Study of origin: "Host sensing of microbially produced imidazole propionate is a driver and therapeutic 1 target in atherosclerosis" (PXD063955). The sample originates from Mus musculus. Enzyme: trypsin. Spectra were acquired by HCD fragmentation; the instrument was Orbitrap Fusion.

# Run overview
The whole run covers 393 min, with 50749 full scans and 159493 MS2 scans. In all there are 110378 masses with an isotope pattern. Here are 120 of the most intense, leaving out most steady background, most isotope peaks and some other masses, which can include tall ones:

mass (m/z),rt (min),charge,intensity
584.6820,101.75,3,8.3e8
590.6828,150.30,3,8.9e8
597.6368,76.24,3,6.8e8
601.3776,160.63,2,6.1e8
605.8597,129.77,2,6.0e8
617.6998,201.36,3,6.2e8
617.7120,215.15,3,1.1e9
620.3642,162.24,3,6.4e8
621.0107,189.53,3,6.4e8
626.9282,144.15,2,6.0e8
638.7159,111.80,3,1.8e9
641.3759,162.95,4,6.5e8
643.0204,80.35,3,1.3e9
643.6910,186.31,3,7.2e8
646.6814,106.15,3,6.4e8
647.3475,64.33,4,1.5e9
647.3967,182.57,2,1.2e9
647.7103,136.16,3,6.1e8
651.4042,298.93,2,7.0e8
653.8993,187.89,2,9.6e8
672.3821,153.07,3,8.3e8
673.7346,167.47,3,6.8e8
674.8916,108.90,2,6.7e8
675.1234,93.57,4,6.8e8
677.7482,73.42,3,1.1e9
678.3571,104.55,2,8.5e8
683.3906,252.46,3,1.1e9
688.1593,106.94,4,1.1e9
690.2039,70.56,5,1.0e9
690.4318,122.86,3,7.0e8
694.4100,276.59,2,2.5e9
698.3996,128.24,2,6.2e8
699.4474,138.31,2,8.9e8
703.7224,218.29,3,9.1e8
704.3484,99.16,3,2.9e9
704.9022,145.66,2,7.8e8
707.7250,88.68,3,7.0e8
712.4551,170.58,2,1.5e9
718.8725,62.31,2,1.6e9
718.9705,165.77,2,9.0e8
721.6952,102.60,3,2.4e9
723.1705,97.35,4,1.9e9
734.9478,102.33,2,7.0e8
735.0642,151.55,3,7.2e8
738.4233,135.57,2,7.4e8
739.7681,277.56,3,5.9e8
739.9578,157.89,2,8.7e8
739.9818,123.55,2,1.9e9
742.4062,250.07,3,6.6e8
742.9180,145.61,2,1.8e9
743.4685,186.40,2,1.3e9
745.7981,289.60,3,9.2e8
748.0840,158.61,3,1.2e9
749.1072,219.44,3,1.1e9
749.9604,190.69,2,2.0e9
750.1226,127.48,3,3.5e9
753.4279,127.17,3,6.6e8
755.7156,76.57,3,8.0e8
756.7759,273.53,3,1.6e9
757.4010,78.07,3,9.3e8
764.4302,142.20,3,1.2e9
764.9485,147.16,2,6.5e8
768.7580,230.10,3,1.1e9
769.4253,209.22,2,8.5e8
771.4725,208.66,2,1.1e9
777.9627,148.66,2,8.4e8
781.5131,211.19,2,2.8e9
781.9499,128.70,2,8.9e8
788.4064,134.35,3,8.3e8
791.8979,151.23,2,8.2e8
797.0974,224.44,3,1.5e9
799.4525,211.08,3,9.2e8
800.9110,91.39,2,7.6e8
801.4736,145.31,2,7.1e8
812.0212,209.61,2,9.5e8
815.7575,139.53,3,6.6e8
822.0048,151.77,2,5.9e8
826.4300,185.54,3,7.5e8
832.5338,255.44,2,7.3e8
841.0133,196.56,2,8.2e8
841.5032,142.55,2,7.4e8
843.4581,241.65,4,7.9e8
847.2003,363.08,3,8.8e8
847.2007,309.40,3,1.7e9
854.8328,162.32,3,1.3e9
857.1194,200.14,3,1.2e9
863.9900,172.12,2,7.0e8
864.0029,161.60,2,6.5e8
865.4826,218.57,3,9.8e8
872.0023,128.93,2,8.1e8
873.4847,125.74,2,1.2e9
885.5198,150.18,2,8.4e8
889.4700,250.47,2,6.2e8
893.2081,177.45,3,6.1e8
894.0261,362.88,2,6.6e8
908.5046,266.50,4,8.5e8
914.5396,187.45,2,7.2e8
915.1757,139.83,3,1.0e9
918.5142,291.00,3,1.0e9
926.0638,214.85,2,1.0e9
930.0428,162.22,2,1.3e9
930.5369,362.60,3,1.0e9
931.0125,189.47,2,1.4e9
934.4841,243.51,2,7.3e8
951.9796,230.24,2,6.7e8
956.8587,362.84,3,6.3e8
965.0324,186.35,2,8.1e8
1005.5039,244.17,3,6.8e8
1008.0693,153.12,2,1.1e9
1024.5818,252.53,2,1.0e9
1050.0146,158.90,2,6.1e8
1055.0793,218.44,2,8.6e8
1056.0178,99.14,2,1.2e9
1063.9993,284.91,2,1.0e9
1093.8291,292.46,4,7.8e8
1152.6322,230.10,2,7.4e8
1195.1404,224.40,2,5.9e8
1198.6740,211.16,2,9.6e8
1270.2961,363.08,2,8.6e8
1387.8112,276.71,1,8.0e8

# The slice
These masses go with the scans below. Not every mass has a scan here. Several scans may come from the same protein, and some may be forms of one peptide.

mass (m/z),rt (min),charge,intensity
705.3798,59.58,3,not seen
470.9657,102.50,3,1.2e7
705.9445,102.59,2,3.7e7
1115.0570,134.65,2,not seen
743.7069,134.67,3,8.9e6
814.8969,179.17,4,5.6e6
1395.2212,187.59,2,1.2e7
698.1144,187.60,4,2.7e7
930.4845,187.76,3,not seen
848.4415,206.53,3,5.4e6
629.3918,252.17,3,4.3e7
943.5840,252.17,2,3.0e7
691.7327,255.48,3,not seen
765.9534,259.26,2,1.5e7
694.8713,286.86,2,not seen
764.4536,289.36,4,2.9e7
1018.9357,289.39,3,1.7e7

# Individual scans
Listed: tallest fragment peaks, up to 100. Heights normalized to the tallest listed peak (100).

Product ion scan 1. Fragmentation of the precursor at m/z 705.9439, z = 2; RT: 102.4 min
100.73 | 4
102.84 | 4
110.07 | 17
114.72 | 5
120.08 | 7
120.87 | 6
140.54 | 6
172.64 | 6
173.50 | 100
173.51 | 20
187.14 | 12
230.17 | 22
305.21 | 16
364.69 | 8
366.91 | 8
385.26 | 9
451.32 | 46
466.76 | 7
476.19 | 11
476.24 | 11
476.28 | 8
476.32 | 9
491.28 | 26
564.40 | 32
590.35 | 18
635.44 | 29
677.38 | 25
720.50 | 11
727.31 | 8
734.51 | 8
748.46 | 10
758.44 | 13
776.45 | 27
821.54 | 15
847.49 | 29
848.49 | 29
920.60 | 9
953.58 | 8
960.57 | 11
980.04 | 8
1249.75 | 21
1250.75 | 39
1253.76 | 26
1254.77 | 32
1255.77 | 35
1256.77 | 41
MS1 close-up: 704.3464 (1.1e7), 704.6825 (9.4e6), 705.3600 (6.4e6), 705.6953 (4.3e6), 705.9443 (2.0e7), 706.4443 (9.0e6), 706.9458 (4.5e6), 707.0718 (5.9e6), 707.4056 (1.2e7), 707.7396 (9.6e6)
Peptide call: (+304.21)-GEVSVALK(+304.21)
Chance of being right: 0.99
Alternative assignments: none in contention
Matched peaks:
451.32  y1
564.40  y2
635.44  y3
734.51  y4
821.54  y5
491.28  b2
590.35  b3
677.38  b4
776.45  b5
847.49  b6
960.57  b7
758.44  b5-H2O
305.21  whole tag
848.49  b6 iso1

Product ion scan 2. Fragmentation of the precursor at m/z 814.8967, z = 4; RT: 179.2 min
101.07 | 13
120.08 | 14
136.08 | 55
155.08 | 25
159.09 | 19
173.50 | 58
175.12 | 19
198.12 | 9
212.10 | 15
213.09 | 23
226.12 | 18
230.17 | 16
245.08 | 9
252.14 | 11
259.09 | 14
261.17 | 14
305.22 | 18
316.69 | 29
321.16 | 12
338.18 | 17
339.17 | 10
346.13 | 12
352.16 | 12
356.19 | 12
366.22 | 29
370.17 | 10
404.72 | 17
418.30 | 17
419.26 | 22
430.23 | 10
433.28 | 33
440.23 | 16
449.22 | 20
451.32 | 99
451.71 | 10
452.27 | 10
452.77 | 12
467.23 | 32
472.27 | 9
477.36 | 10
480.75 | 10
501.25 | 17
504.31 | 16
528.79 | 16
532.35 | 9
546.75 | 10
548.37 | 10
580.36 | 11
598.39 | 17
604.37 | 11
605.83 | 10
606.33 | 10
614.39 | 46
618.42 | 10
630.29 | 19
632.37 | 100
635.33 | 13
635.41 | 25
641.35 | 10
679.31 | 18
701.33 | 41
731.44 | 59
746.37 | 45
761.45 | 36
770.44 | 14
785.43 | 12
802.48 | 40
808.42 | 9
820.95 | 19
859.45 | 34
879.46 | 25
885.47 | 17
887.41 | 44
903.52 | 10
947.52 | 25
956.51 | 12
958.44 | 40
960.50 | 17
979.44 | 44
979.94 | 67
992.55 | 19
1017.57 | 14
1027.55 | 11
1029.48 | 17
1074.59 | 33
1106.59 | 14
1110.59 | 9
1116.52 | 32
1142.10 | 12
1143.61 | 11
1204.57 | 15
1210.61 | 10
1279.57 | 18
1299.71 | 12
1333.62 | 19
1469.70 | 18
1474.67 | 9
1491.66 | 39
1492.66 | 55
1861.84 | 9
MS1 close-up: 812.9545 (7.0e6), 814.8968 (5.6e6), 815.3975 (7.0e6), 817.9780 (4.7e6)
Peptide call: (+304.21)-QAQVATGGGPGAPPGSQPDYSAAWAEYYR
Chance of being right: 0.99
Alternative assignments: none in contention
Matched peaks:
175.12  y1
338.18  y2
501.25  y3
630.29  y4
701.33  y5
887.41  y6
958.44  y7
1029.48  y8
1116.52  y9
1279.57  y10
1491.66  y12
979.44  y17(2+)
433.28  b1
504.31  b2
632.37  b3
731.44  b4
802.48  b5
903.52  b6
1017.57  b8
1074.59  b9
1299.71  b12
321.16  y2-NH3
604.37  a3
212.10  int GGP
226.12  int PGA
252.14  int PPG
339.17  int PPGS
370.17  int PGSQ
467.23  int PPGSQ
101.07  imm Q
136.08  imm Y
159.09  imm W
305.22  whole tag
979.94  y17(2+) iso1
1492.66  y12 iso1

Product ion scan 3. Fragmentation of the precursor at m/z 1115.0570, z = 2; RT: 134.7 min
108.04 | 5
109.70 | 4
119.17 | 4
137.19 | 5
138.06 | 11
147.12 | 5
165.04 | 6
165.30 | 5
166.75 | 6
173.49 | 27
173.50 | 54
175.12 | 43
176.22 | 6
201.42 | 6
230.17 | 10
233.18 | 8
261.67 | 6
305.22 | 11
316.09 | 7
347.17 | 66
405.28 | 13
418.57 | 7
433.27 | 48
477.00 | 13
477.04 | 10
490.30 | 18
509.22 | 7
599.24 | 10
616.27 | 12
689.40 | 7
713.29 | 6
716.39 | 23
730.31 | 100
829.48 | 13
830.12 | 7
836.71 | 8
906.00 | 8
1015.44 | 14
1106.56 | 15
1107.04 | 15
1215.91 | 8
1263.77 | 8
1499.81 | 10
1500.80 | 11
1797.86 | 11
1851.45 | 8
Peptide call: (+304.21)-QGPELGSQLGLDGGPGDGDR
Chance of being right: 0.90
Alternative assignments: none in contention
Matched peaks:
175.12  y1
347.17  y3
616.27  y6
730.31  y8
1015.44  y11
433.27  b1
490.30  b2
716.39  b4
829.48  b5
1499.81  b12
599.24  y6-NH3
713.29  y8-NH3
405.28  a1
1106.56  parent-NH3(2+)
305.22  whole tag
1500.80  b12 iso1

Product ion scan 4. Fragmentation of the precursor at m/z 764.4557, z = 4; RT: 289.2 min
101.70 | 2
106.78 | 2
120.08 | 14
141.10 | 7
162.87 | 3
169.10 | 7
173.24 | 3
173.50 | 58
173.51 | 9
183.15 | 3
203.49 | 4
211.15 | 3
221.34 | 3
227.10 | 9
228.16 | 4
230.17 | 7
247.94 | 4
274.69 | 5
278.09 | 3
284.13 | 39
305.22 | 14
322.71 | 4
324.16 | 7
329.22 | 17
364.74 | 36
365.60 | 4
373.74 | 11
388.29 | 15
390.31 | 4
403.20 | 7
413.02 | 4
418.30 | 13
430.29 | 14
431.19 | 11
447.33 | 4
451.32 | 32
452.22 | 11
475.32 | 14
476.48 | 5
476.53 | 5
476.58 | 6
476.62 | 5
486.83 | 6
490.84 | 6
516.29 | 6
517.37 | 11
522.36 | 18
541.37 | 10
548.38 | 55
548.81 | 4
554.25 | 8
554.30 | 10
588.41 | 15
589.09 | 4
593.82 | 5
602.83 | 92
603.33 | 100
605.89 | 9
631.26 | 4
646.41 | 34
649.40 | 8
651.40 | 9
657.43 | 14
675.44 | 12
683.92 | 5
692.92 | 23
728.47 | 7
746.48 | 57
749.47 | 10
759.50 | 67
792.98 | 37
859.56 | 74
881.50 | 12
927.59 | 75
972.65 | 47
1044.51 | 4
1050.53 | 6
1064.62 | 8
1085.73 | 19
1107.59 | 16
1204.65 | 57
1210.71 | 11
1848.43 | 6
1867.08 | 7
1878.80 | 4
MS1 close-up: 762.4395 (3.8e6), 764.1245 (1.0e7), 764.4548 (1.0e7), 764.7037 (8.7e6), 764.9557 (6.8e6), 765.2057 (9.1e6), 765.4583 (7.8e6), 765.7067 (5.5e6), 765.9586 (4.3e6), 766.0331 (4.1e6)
Peptide call: (+304.21)-IVELPAPADFLSLSSETK(+304.21)PK(+304.21)
Chance of being right: 0.99
Alternative assignments: none in contention
Matched peaks:
451.32  y1
548.38  y2
274.69  y2(2+)
490.84  y3(2+)
541.37  y4(2+)
605.89  y5(2+)
649.40  y6(2+)
692.92  y7(2+)
749.47  y8(2+)
792.98  y9(2+)
1064.62  y14(2+)
418.30  b1
517.37  b2
646.41  b3
759.50  b4
927.59  b6
1210.71  b9
683.92  y7-H2O(2+)
390.31  a1
284.13  int PAD
431.19  int PADF
452.22  int PAPAD
120.08  imm F
305.22  whole tag

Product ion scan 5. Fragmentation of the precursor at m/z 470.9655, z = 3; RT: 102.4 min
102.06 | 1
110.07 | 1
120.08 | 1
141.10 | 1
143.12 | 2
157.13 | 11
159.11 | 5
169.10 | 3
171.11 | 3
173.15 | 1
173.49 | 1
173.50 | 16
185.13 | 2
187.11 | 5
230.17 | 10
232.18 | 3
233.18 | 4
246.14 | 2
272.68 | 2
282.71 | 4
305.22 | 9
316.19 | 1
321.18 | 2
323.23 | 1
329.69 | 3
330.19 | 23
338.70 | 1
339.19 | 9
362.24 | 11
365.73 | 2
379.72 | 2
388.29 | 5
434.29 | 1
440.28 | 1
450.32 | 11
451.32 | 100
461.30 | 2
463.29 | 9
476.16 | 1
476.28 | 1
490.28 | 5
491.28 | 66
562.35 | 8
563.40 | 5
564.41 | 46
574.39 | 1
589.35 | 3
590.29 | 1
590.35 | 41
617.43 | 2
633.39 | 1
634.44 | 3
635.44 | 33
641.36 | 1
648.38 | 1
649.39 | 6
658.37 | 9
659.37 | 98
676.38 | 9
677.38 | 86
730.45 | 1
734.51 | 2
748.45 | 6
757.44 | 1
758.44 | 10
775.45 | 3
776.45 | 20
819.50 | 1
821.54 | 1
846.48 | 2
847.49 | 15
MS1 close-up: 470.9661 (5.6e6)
Same neutral mass as scan 1, in a different charge state and at about the same time. The peaks in common include that scan's b4, b5, b6, y1, y2, y3, y4 and y5.
Peptide call: (+304.21)-GEVSVALK(+304.21)
Chance of being right: 0.99
Alternative assignments: none in contention
Matched peaks:
451.32  y1
564.41  y2
282.71  y2(2+)
635.44  y3
734.51  y4
821.54  y5
362.24  b1
491.28  b2
590.35  b3
677.38  b4
776.45  b5
847.49  b6
434.29  y1-NH3
617.43  y3-H2O
659.37  b4-H2O
758.44  b5-H2O
463.29  a2
562.35  a3
649.39  a4
748.45  a5
819.50  a6
143.12  int VA-CO
157.13  int AL-CO
159.11  int VS-CO
169.10  int VS-H2O
171.11  int VA
185.13  int AL
187.11  int VS
102.06  imm E
305.22  whole tag

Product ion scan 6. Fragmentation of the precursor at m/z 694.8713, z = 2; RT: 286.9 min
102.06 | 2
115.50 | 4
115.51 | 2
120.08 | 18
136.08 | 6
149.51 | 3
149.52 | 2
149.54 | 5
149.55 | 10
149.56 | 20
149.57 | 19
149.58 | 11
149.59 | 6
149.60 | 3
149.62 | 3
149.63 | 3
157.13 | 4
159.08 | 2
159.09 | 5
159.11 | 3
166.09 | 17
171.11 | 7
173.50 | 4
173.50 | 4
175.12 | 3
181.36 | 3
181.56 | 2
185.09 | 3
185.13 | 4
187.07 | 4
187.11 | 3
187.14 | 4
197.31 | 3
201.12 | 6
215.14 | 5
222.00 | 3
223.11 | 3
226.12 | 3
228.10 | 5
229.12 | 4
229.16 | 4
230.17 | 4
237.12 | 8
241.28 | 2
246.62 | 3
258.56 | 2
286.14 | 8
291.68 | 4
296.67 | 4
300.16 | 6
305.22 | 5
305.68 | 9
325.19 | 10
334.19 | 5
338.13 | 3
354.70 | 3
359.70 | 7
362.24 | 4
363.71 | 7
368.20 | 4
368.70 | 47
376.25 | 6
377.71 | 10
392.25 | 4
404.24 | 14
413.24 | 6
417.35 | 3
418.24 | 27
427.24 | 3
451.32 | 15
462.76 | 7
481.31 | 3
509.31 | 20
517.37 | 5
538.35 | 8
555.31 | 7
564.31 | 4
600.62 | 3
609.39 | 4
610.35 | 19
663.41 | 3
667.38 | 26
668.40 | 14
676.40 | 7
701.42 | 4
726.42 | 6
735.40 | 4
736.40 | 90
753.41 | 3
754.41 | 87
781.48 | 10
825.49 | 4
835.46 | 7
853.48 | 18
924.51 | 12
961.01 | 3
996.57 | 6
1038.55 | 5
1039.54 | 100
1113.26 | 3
Peptide call: (+304.21)-GFTGSVADLAF
Chance of being right: 0.99
Alternative assignments: none in contention
Matched peaks:
166.09  y1
237.12  y2
362.24  b1
509.31  b2
610.35  b3
667.38  b4
754.41  b5
853.48  b6
924.51  b7
1039.54  b8
736.40  b5-H2O
835.46  b6-H2O
481.31  a2
726.42  a5
825.49  a6
157.13  int LA-CO
159.08  int TG
159.11  int SV-CO
171.11  int VA
185.13  int LA
187.07  int AD
187.11  int SV
201.12  int DL-CO
229.12  int DL
286.14  int VAD
300.16  int ADL
120.08  imm F
305.22  whole tag

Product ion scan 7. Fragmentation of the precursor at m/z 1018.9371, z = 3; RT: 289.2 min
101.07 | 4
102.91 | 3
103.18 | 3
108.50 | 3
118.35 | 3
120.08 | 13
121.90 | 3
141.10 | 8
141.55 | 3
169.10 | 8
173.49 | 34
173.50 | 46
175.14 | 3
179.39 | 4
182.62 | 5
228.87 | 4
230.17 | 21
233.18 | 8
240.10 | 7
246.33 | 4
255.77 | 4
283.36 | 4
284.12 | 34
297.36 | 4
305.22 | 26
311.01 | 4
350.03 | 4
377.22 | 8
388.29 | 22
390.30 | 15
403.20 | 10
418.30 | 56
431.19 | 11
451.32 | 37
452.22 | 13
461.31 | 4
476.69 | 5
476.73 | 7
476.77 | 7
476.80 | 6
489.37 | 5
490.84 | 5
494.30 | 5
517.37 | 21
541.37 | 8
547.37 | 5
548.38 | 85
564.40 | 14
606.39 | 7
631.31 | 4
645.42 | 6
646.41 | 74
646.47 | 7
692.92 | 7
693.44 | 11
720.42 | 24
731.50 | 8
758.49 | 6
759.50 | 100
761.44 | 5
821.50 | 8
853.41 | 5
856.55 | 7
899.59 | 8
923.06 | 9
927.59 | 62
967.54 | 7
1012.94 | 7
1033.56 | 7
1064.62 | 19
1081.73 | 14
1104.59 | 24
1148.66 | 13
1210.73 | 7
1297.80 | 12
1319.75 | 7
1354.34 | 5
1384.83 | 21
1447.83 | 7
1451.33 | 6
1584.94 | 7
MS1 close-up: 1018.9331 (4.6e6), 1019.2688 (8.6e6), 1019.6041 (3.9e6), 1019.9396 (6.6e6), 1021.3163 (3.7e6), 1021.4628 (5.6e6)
Same neutral mass as scan 4, at another charge and at about the same time. Recurring here: scan 4's b4, b6, y1, y2, y3(2+), y4(2+), y7(2+) and y14(2+).
Peptide call: (+304.21)-IVELPAPADFLSLSSETK(+304.21)PK(+304.21)
Chance of being right: 0.99
Alternative assignments: none in contention
Matched peaks:
451.32  y1
548.38  y2
490.84  y3(2+)
1081.73  y4
541.37  y4(2+)
1297.80  y6
1384.83  y7
692.92  y7(2+)
1584.94  y9
923.06  y11(2+)
1064.62  y14(2+)
1148.66  y16(2+)
418.30  b1
517.37  b2
646.41  b3
759.50  b4
856.55  b5
927.59  b6
390.30  a1
489.37  a2
731.50  a4
899.59  a6
1012.94  parent-H2O(3+)
141.10  int PA-CO
169.10  int PA
284.12  int PAD
431.19  int PADF
452.22  int PAPAD
631.31  int PADFLS
120.08  imm F
305.22  whole tag

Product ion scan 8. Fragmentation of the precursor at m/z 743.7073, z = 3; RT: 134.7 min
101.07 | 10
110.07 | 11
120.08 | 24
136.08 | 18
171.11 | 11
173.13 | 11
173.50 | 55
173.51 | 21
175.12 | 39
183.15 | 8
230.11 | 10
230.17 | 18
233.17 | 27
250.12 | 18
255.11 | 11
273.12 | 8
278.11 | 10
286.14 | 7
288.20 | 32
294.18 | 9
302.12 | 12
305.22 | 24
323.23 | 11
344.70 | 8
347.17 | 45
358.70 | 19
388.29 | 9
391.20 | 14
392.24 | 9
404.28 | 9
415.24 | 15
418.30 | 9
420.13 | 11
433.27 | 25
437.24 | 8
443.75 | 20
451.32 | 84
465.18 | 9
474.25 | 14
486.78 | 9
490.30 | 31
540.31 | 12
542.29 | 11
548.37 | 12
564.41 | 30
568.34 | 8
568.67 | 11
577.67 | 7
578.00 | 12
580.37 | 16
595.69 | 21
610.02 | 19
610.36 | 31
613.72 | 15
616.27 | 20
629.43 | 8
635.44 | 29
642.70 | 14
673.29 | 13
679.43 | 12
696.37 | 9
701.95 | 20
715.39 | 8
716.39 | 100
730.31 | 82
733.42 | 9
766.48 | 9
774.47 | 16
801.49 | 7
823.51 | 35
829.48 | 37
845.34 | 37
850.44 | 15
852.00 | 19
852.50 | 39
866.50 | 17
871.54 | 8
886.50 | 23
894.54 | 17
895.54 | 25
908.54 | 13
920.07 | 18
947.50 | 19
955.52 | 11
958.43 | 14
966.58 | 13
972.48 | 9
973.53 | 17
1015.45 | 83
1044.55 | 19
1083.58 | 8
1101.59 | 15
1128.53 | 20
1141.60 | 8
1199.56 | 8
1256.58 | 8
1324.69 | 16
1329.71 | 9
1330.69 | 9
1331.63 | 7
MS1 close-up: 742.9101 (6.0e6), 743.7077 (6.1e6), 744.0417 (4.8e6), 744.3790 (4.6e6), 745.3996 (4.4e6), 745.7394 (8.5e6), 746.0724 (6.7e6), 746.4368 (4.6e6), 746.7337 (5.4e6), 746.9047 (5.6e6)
Same neutral mass as scan 3, in a different charge state and at about the same time. Shared peaks include that scan's b2, b4, b5, y1, y3, y6, y8 and y11.
Peptide call: (+304.21)-QGPELGSQLGLDGGPGDGDR
Chance of being right: 0.99
Alternative assignments: none in contention
Matched peaks:
175.12  y1
347.17  y3
616.27  y6
673.29  y7
730.31  y8
845.34  y9
958.43  y10
1015.45  y11
1128.53  y12
1256.58  y13
433.27  b1
490.30  b2
716.39  b4
829.48  b5
886.50  b6
973.53  b7
1101.59  b8
273.12  y2-NH3
955.52  b7-H2O
1083.58  b8-H2O
801.49  a5
286.14  int GLD
101.07  imm Q
305.22  whole tag

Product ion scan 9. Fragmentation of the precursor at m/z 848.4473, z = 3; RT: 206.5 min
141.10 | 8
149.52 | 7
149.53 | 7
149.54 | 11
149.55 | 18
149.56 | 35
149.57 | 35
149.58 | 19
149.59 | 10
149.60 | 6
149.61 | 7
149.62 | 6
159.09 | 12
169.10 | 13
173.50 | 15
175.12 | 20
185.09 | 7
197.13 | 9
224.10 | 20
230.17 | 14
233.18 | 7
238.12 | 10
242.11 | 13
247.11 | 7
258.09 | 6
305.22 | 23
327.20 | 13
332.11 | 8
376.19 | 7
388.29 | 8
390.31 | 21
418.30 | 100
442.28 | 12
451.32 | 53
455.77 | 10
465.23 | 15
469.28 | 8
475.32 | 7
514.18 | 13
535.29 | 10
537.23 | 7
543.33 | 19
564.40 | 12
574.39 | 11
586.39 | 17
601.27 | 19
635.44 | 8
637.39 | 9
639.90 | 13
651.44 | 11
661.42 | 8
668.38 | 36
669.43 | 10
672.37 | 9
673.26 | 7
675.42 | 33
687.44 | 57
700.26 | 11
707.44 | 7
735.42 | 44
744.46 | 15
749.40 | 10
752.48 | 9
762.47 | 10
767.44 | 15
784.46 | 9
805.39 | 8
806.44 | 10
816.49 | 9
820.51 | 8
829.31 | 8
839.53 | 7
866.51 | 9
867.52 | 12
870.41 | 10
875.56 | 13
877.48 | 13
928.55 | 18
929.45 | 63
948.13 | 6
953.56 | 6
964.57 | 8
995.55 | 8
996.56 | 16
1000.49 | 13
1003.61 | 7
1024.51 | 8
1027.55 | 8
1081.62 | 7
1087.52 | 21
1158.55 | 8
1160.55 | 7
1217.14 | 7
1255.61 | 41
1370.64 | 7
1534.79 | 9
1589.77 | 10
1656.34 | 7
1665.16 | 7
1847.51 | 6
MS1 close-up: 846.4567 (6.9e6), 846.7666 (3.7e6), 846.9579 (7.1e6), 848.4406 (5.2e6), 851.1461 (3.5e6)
Peptide call: (+304.21)-GLVSTLQSATEQM(+15.99)AATVSSSVR
Chance of being right: 0.85
Alternative assignments: none in contention
Matched peaks:
175.12  y1
535.29  y5
806.44  y8
877.48  y9
1024.51  y10
475.32  b2
574.39  b3
661.42  b4
762.47  b5
875.56  b6
1003.61  b7
744.46  b5-H2O
305.22  whole tag

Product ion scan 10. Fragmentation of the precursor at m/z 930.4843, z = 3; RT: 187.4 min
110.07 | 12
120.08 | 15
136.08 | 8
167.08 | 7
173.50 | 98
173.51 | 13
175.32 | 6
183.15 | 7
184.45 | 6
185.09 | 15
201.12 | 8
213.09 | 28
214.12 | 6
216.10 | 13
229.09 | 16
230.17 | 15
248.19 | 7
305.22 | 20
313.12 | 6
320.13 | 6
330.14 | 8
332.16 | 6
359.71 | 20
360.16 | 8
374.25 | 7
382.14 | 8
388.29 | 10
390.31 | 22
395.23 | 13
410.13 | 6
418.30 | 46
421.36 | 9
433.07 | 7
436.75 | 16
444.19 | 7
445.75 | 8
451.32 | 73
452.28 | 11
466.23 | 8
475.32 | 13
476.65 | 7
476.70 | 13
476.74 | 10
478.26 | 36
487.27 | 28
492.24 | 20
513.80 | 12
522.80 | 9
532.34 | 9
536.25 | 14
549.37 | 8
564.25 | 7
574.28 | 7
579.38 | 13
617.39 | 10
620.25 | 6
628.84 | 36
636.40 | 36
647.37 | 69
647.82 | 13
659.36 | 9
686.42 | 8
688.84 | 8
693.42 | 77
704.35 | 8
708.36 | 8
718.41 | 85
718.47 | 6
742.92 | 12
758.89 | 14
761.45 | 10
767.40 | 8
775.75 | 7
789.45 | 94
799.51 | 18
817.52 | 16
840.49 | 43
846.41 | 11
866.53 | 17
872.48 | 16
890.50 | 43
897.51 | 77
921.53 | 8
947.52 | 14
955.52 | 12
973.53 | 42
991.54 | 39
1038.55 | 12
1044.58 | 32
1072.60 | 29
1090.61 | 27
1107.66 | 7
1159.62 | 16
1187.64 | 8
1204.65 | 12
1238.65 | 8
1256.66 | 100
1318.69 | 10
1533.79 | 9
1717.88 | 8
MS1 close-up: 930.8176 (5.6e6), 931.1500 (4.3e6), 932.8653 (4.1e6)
Peptide call: (+304.21)-IGGDAATTVNNNTPDFGFGGQK(+304.21)
Chance of being right: 0.99
Alternative assignments: none in contention
Matched peaks:
451.32  y1
579.38  y2
636.40  y3
693.42  y4
840.49  y5
897.51  y6
1044.58  y7
522.80  y7(2+)
1159.62  y8
1256.66  y9
628.84  y9(2+)
418.30  b1
475.32  b2
532.34  b3
647.37  b4
718.41  b5
789.45  b6
890.50  b7
991.54  b8
1090.61  b9
1204.65  b10
1318.69  b11
1533.79  b13
1238.65  y9-H2O
872.48  b7-H2O
973.53  b8-H2O
1072.60  b9-H2O
390.31  a1
761.45  a6
185.09  int PD-CO
201.12  int TV
213.09  int PD
214.12  int VN
216.10  int NT
229.09  int NN
320.13  int DFG
330.14  int NNT
360.16  int PDF
444.19  int NNNT
564.25  int PDFGF
120.08  imm F
305.22  whole tag

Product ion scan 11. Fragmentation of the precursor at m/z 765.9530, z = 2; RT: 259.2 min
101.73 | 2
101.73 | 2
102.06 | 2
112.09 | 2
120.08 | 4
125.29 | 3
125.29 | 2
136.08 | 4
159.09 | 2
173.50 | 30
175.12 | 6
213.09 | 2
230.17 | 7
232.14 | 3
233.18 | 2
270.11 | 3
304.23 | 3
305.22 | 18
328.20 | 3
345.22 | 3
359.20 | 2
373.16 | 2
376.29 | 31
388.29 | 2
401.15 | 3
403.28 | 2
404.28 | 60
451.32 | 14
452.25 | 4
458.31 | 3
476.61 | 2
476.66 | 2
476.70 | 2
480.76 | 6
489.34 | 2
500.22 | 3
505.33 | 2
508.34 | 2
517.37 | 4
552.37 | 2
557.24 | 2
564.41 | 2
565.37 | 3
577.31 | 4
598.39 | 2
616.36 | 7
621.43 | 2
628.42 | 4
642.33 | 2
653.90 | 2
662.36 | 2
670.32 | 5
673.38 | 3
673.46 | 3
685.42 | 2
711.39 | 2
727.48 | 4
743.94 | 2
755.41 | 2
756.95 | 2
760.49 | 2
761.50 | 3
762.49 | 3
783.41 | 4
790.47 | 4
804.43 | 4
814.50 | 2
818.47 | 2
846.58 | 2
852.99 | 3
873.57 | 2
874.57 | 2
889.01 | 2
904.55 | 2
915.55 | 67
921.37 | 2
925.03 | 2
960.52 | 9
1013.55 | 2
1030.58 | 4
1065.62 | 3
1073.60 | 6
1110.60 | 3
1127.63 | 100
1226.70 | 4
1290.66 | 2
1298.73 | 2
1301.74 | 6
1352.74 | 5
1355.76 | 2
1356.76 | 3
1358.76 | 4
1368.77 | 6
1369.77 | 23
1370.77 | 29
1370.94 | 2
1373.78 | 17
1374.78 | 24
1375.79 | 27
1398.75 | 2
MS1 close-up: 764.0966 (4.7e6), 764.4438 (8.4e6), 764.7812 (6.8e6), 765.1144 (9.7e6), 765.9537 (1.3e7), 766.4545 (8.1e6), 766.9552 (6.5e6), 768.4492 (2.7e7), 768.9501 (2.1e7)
Peptide call: (+304.21)-VPDGMVGLIIGR
Chance of being right: 0.99
Alternative assignments: none in contention
Matched peaks:
175.12  y1
232.14  y2
345.22  y3
458.31  y4
628.42  y6
727.48  y7
915.55  y9
1030.58  y10
1127.63  y11
404.28  b1
616.36  b3
673.38  b4
804.43  b5
960.52  b7
1073.60  b8
328.20  y3-NH3
1013.55  y10-NH3
1110.60  y11-NH3
376.29  a1
756.95  parent-H2O(2+)
213.09  int PD
270.11  int PDG
401.15  int PDGM
500.22  int PDGMV
557.24  int PDGMVG
112.09  imm R-NH3
305.22  whole tag

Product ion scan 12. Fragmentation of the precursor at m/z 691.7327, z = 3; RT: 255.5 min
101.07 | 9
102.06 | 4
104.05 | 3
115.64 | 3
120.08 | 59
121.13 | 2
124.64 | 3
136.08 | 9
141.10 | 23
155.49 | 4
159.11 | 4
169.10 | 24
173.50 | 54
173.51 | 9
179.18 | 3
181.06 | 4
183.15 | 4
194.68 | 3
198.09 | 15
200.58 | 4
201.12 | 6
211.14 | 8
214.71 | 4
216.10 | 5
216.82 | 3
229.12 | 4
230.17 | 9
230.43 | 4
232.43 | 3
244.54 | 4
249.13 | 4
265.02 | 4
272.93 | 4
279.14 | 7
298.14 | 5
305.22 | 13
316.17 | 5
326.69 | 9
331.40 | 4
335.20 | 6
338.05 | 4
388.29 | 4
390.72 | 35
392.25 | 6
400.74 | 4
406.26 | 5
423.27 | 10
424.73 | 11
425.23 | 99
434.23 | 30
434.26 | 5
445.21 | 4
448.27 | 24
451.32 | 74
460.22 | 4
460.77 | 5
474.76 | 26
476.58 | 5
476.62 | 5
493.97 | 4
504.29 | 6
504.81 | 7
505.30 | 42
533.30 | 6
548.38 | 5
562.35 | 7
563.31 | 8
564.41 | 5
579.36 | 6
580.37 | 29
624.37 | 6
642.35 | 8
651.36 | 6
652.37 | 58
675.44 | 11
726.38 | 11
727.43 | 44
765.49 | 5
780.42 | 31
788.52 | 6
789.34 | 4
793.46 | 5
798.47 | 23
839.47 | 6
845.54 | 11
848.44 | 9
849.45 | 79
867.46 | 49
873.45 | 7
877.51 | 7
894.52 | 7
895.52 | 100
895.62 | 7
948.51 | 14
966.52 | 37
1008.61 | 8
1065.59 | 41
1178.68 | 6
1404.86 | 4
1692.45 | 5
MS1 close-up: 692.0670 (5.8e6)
Peptide call: (+304.21)-EAFQSVVLPAFEK(+304.21)
Chance of being right: 0.99
Alternative assignments: none in contention
Matched peaks:
451.32  y1
580.37  y2
727.43  y3
798.47  y4
895.52  y5
448.27  y5(2+)
1008.61  y6
504.81  y6(2+)
434.26  b1
505.30  b2
652.37  b3
780.42  b4
867.46  b5
966.52  b6
1065.59  b7
1178.68  b8
562.35  y2-H2O
877.51  y5-H2O
849.45  b5-H2O
948.51  b6-H2O
406.26  a1
624.37  a3
839.47  a5
141.10  int PA-CO
169.10  int PA
183.15  int LP-CO
198.09  int QS-H2O
211.14  int LP
216.10  int QS
316.17  int PAF
445.21  int PAFE
101.07  imm Q
102.06  imm E
120.08  imm F
305.22  whole tag

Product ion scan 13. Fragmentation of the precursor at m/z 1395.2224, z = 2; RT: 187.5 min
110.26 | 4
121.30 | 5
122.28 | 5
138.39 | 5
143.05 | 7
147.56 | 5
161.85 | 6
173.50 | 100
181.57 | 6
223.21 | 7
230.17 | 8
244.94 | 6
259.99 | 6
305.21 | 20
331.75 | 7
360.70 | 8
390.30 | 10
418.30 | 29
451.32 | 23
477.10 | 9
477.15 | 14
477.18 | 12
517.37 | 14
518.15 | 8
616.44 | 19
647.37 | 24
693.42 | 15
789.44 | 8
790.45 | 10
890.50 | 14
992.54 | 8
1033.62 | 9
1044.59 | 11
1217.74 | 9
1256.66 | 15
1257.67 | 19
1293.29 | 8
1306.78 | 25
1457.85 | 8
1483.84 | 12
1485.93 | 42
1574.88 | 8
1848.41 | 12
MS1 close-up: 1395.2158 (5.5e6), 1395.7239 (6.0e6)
Same neutral mass as scan 10, in a different charge state and at about the same time. The peaks in common include that scan's b1, b4, b6, b7, y1, y4, y7 and y9.
Peptide call: (+304.21)-IGGDAATTVNNNTPDFGFGGQK(+304.21)
Chance of being right: 0.90
Alternative assignments: none in contention
Matched peaks:
451.32  y1
693.42  y4
1044.59  y7
1256.66  y9
418.30  b1
647.37  b4
789.44  b6
890.50  b7
390.30  a1
305.21  whole tag
1257.67  y9 iso1

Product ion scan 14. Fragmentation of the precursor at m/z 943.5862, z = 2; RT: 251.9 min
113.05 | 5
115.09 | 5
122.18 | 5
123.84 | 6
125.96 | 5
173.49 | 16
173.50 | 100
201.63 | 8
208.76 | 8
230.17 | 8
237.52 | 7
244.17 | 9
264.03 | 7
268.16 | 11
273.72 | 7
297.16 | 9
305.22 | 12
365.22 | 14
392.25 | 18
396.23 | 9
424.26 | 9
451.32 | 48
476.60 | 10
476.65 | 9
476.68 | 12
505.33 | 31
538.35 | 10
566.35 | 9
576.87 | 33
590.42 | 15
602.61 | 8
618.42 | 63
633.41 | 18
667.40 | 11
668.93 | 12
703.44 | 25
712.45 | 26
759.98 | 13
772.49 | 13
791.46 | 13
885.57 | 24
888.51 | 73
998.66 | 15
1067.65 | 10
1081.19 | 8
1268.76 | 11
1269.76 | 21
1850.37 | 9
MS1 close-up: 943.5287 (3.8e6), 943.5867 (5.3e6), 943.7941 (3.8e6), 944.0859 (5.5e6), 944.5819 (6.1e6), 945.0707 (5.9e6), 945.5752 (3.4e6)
Peptide call: (+304.21)-SLLPGLLPGPADK(+304.21)
Chance of being right: 0.99
Alternative assignments: none in contention
Matched peaks:
451.32  y1
566.35  y2
791.46  y5
888.51  y6
1268.76  y10
392.25  b1
505.33  b2
618.42  b3
772.49  b5
885.57  b6
998.66  b7
590.42  a3
268.16  int LPG
365.22  int LPGP
305.22  whole tag

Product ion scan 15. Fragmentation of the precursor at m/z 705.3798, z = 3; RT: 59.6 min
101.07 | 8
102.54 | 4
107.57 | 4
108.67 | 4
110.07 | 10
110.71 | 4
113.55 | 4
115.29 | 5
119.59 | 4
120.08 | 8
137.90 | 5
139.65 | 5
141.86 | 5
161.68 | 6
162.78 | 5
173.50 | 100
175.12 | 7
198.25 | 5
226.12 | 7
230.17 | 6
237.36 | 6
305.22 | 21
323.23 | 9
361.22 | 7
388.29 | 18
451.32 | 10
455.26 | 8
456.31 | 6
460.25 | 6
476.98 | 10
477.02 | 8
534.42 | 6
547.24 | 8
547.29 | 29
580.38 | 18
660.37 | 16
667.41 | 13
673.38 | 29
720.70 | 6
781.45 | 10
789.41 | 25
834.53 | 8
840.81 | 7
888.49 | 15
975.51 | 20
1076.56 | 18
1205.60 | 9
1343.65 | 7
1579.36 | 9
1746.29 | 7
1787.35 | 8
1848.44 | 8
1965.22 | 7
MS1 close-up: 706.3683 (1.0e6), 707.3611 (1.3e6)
Peptide call: K(+304.21)FSNQETSVEIGESVR
Chance of being right: 0.85
Alternative assignments: none in contention
Matched peaks:
175.12  y1
361.22  y3
547.29  y5
660.37  y6
789.41  y7
888.49  y8
975.51  y9
1076.56  y10
1205.60  y11
580.38  b2
667.41  b3
781.45  b4
455.26  b5(2+)
101.07  imm Q
120.08  imm F
305.22  whole tag

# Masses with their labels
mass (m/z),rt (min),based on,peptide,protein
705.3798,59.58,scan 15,K(+304.21)FSNQETSVEIGESVR,Prps2
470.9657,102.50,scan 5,(+304.21)-GEVSVALK(+304.21),Edc4
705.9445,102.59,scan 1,(+304.21)-GEVSVALK(+304.21),Edc4
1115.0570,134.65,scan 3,(+304.21)-QGPELGSQLGLDGGPGDGDR,Edc4
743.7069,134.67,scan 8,(+304.21)-QGPELGSQLGLDGGPGDGDR,Edc4
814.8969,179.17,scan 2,(+304.21)-QAQVATGGGPGAPPGSQPDYSAAWAEYYR,Khsrp
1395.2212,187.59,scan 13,(+304.21)-IGGDAATTVNNNTPDFGFGGQK(+304.21),Khsrp
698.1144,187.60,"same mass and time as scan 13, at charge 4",(+304.21)-IGGDAATTVNNNTPDFGFGGQK(+304.21),Khsrp
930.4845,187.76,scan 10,(+304.21)-IGGDAATTVNNNTPDFGFGGQK(+304.21),Khsrp
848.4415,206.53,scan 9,(+304.21)-GLVSTLQSATEQM(+15.99)AATVSSSVR,Edc4
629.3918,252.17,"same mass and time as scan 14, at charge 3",(+304.21)-SLLPGLLPGPADK(+304.21),Edc4
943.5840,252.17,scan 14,(+304.21)-SLLPGLLPGPADK(+304.21),Edc4
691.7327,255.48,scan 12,(+304.21)-EAFQSVVLPAFEK(+304.21),Edc4
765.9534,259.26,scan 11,(+304.21)-VPDGMVGLIIGR,Khsrp
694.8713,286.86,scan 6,(+304.21)-GFTGSVADLAF,Edc4
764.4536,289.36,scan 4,(+304.21)-IVELPAPADFLSLSSETK(+304.21)PK(+304.21),a variant or close relative of Edc4
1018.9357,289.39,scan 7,(+304.21)-IVELPAPADFLSLSSETK(+304.21)PK(+304.21),a variant or close relative of Edc4

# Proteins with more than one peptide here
- Scans 1, 3, 4, 5, 6, 7, 8, 9, 12 and 14: 7 peptides of Enhancer of mRNA-decapping protein 4 (Edc4, Q3UJB9) or of its close relatives.
- Scans 2, 10, 11 and 13: 3 peptides of Far upstream element-binding protein 2 (Khsrp, Q3U0V1). These scans cover residues 89-110, 152-163 and 656-684 of its 748 residues.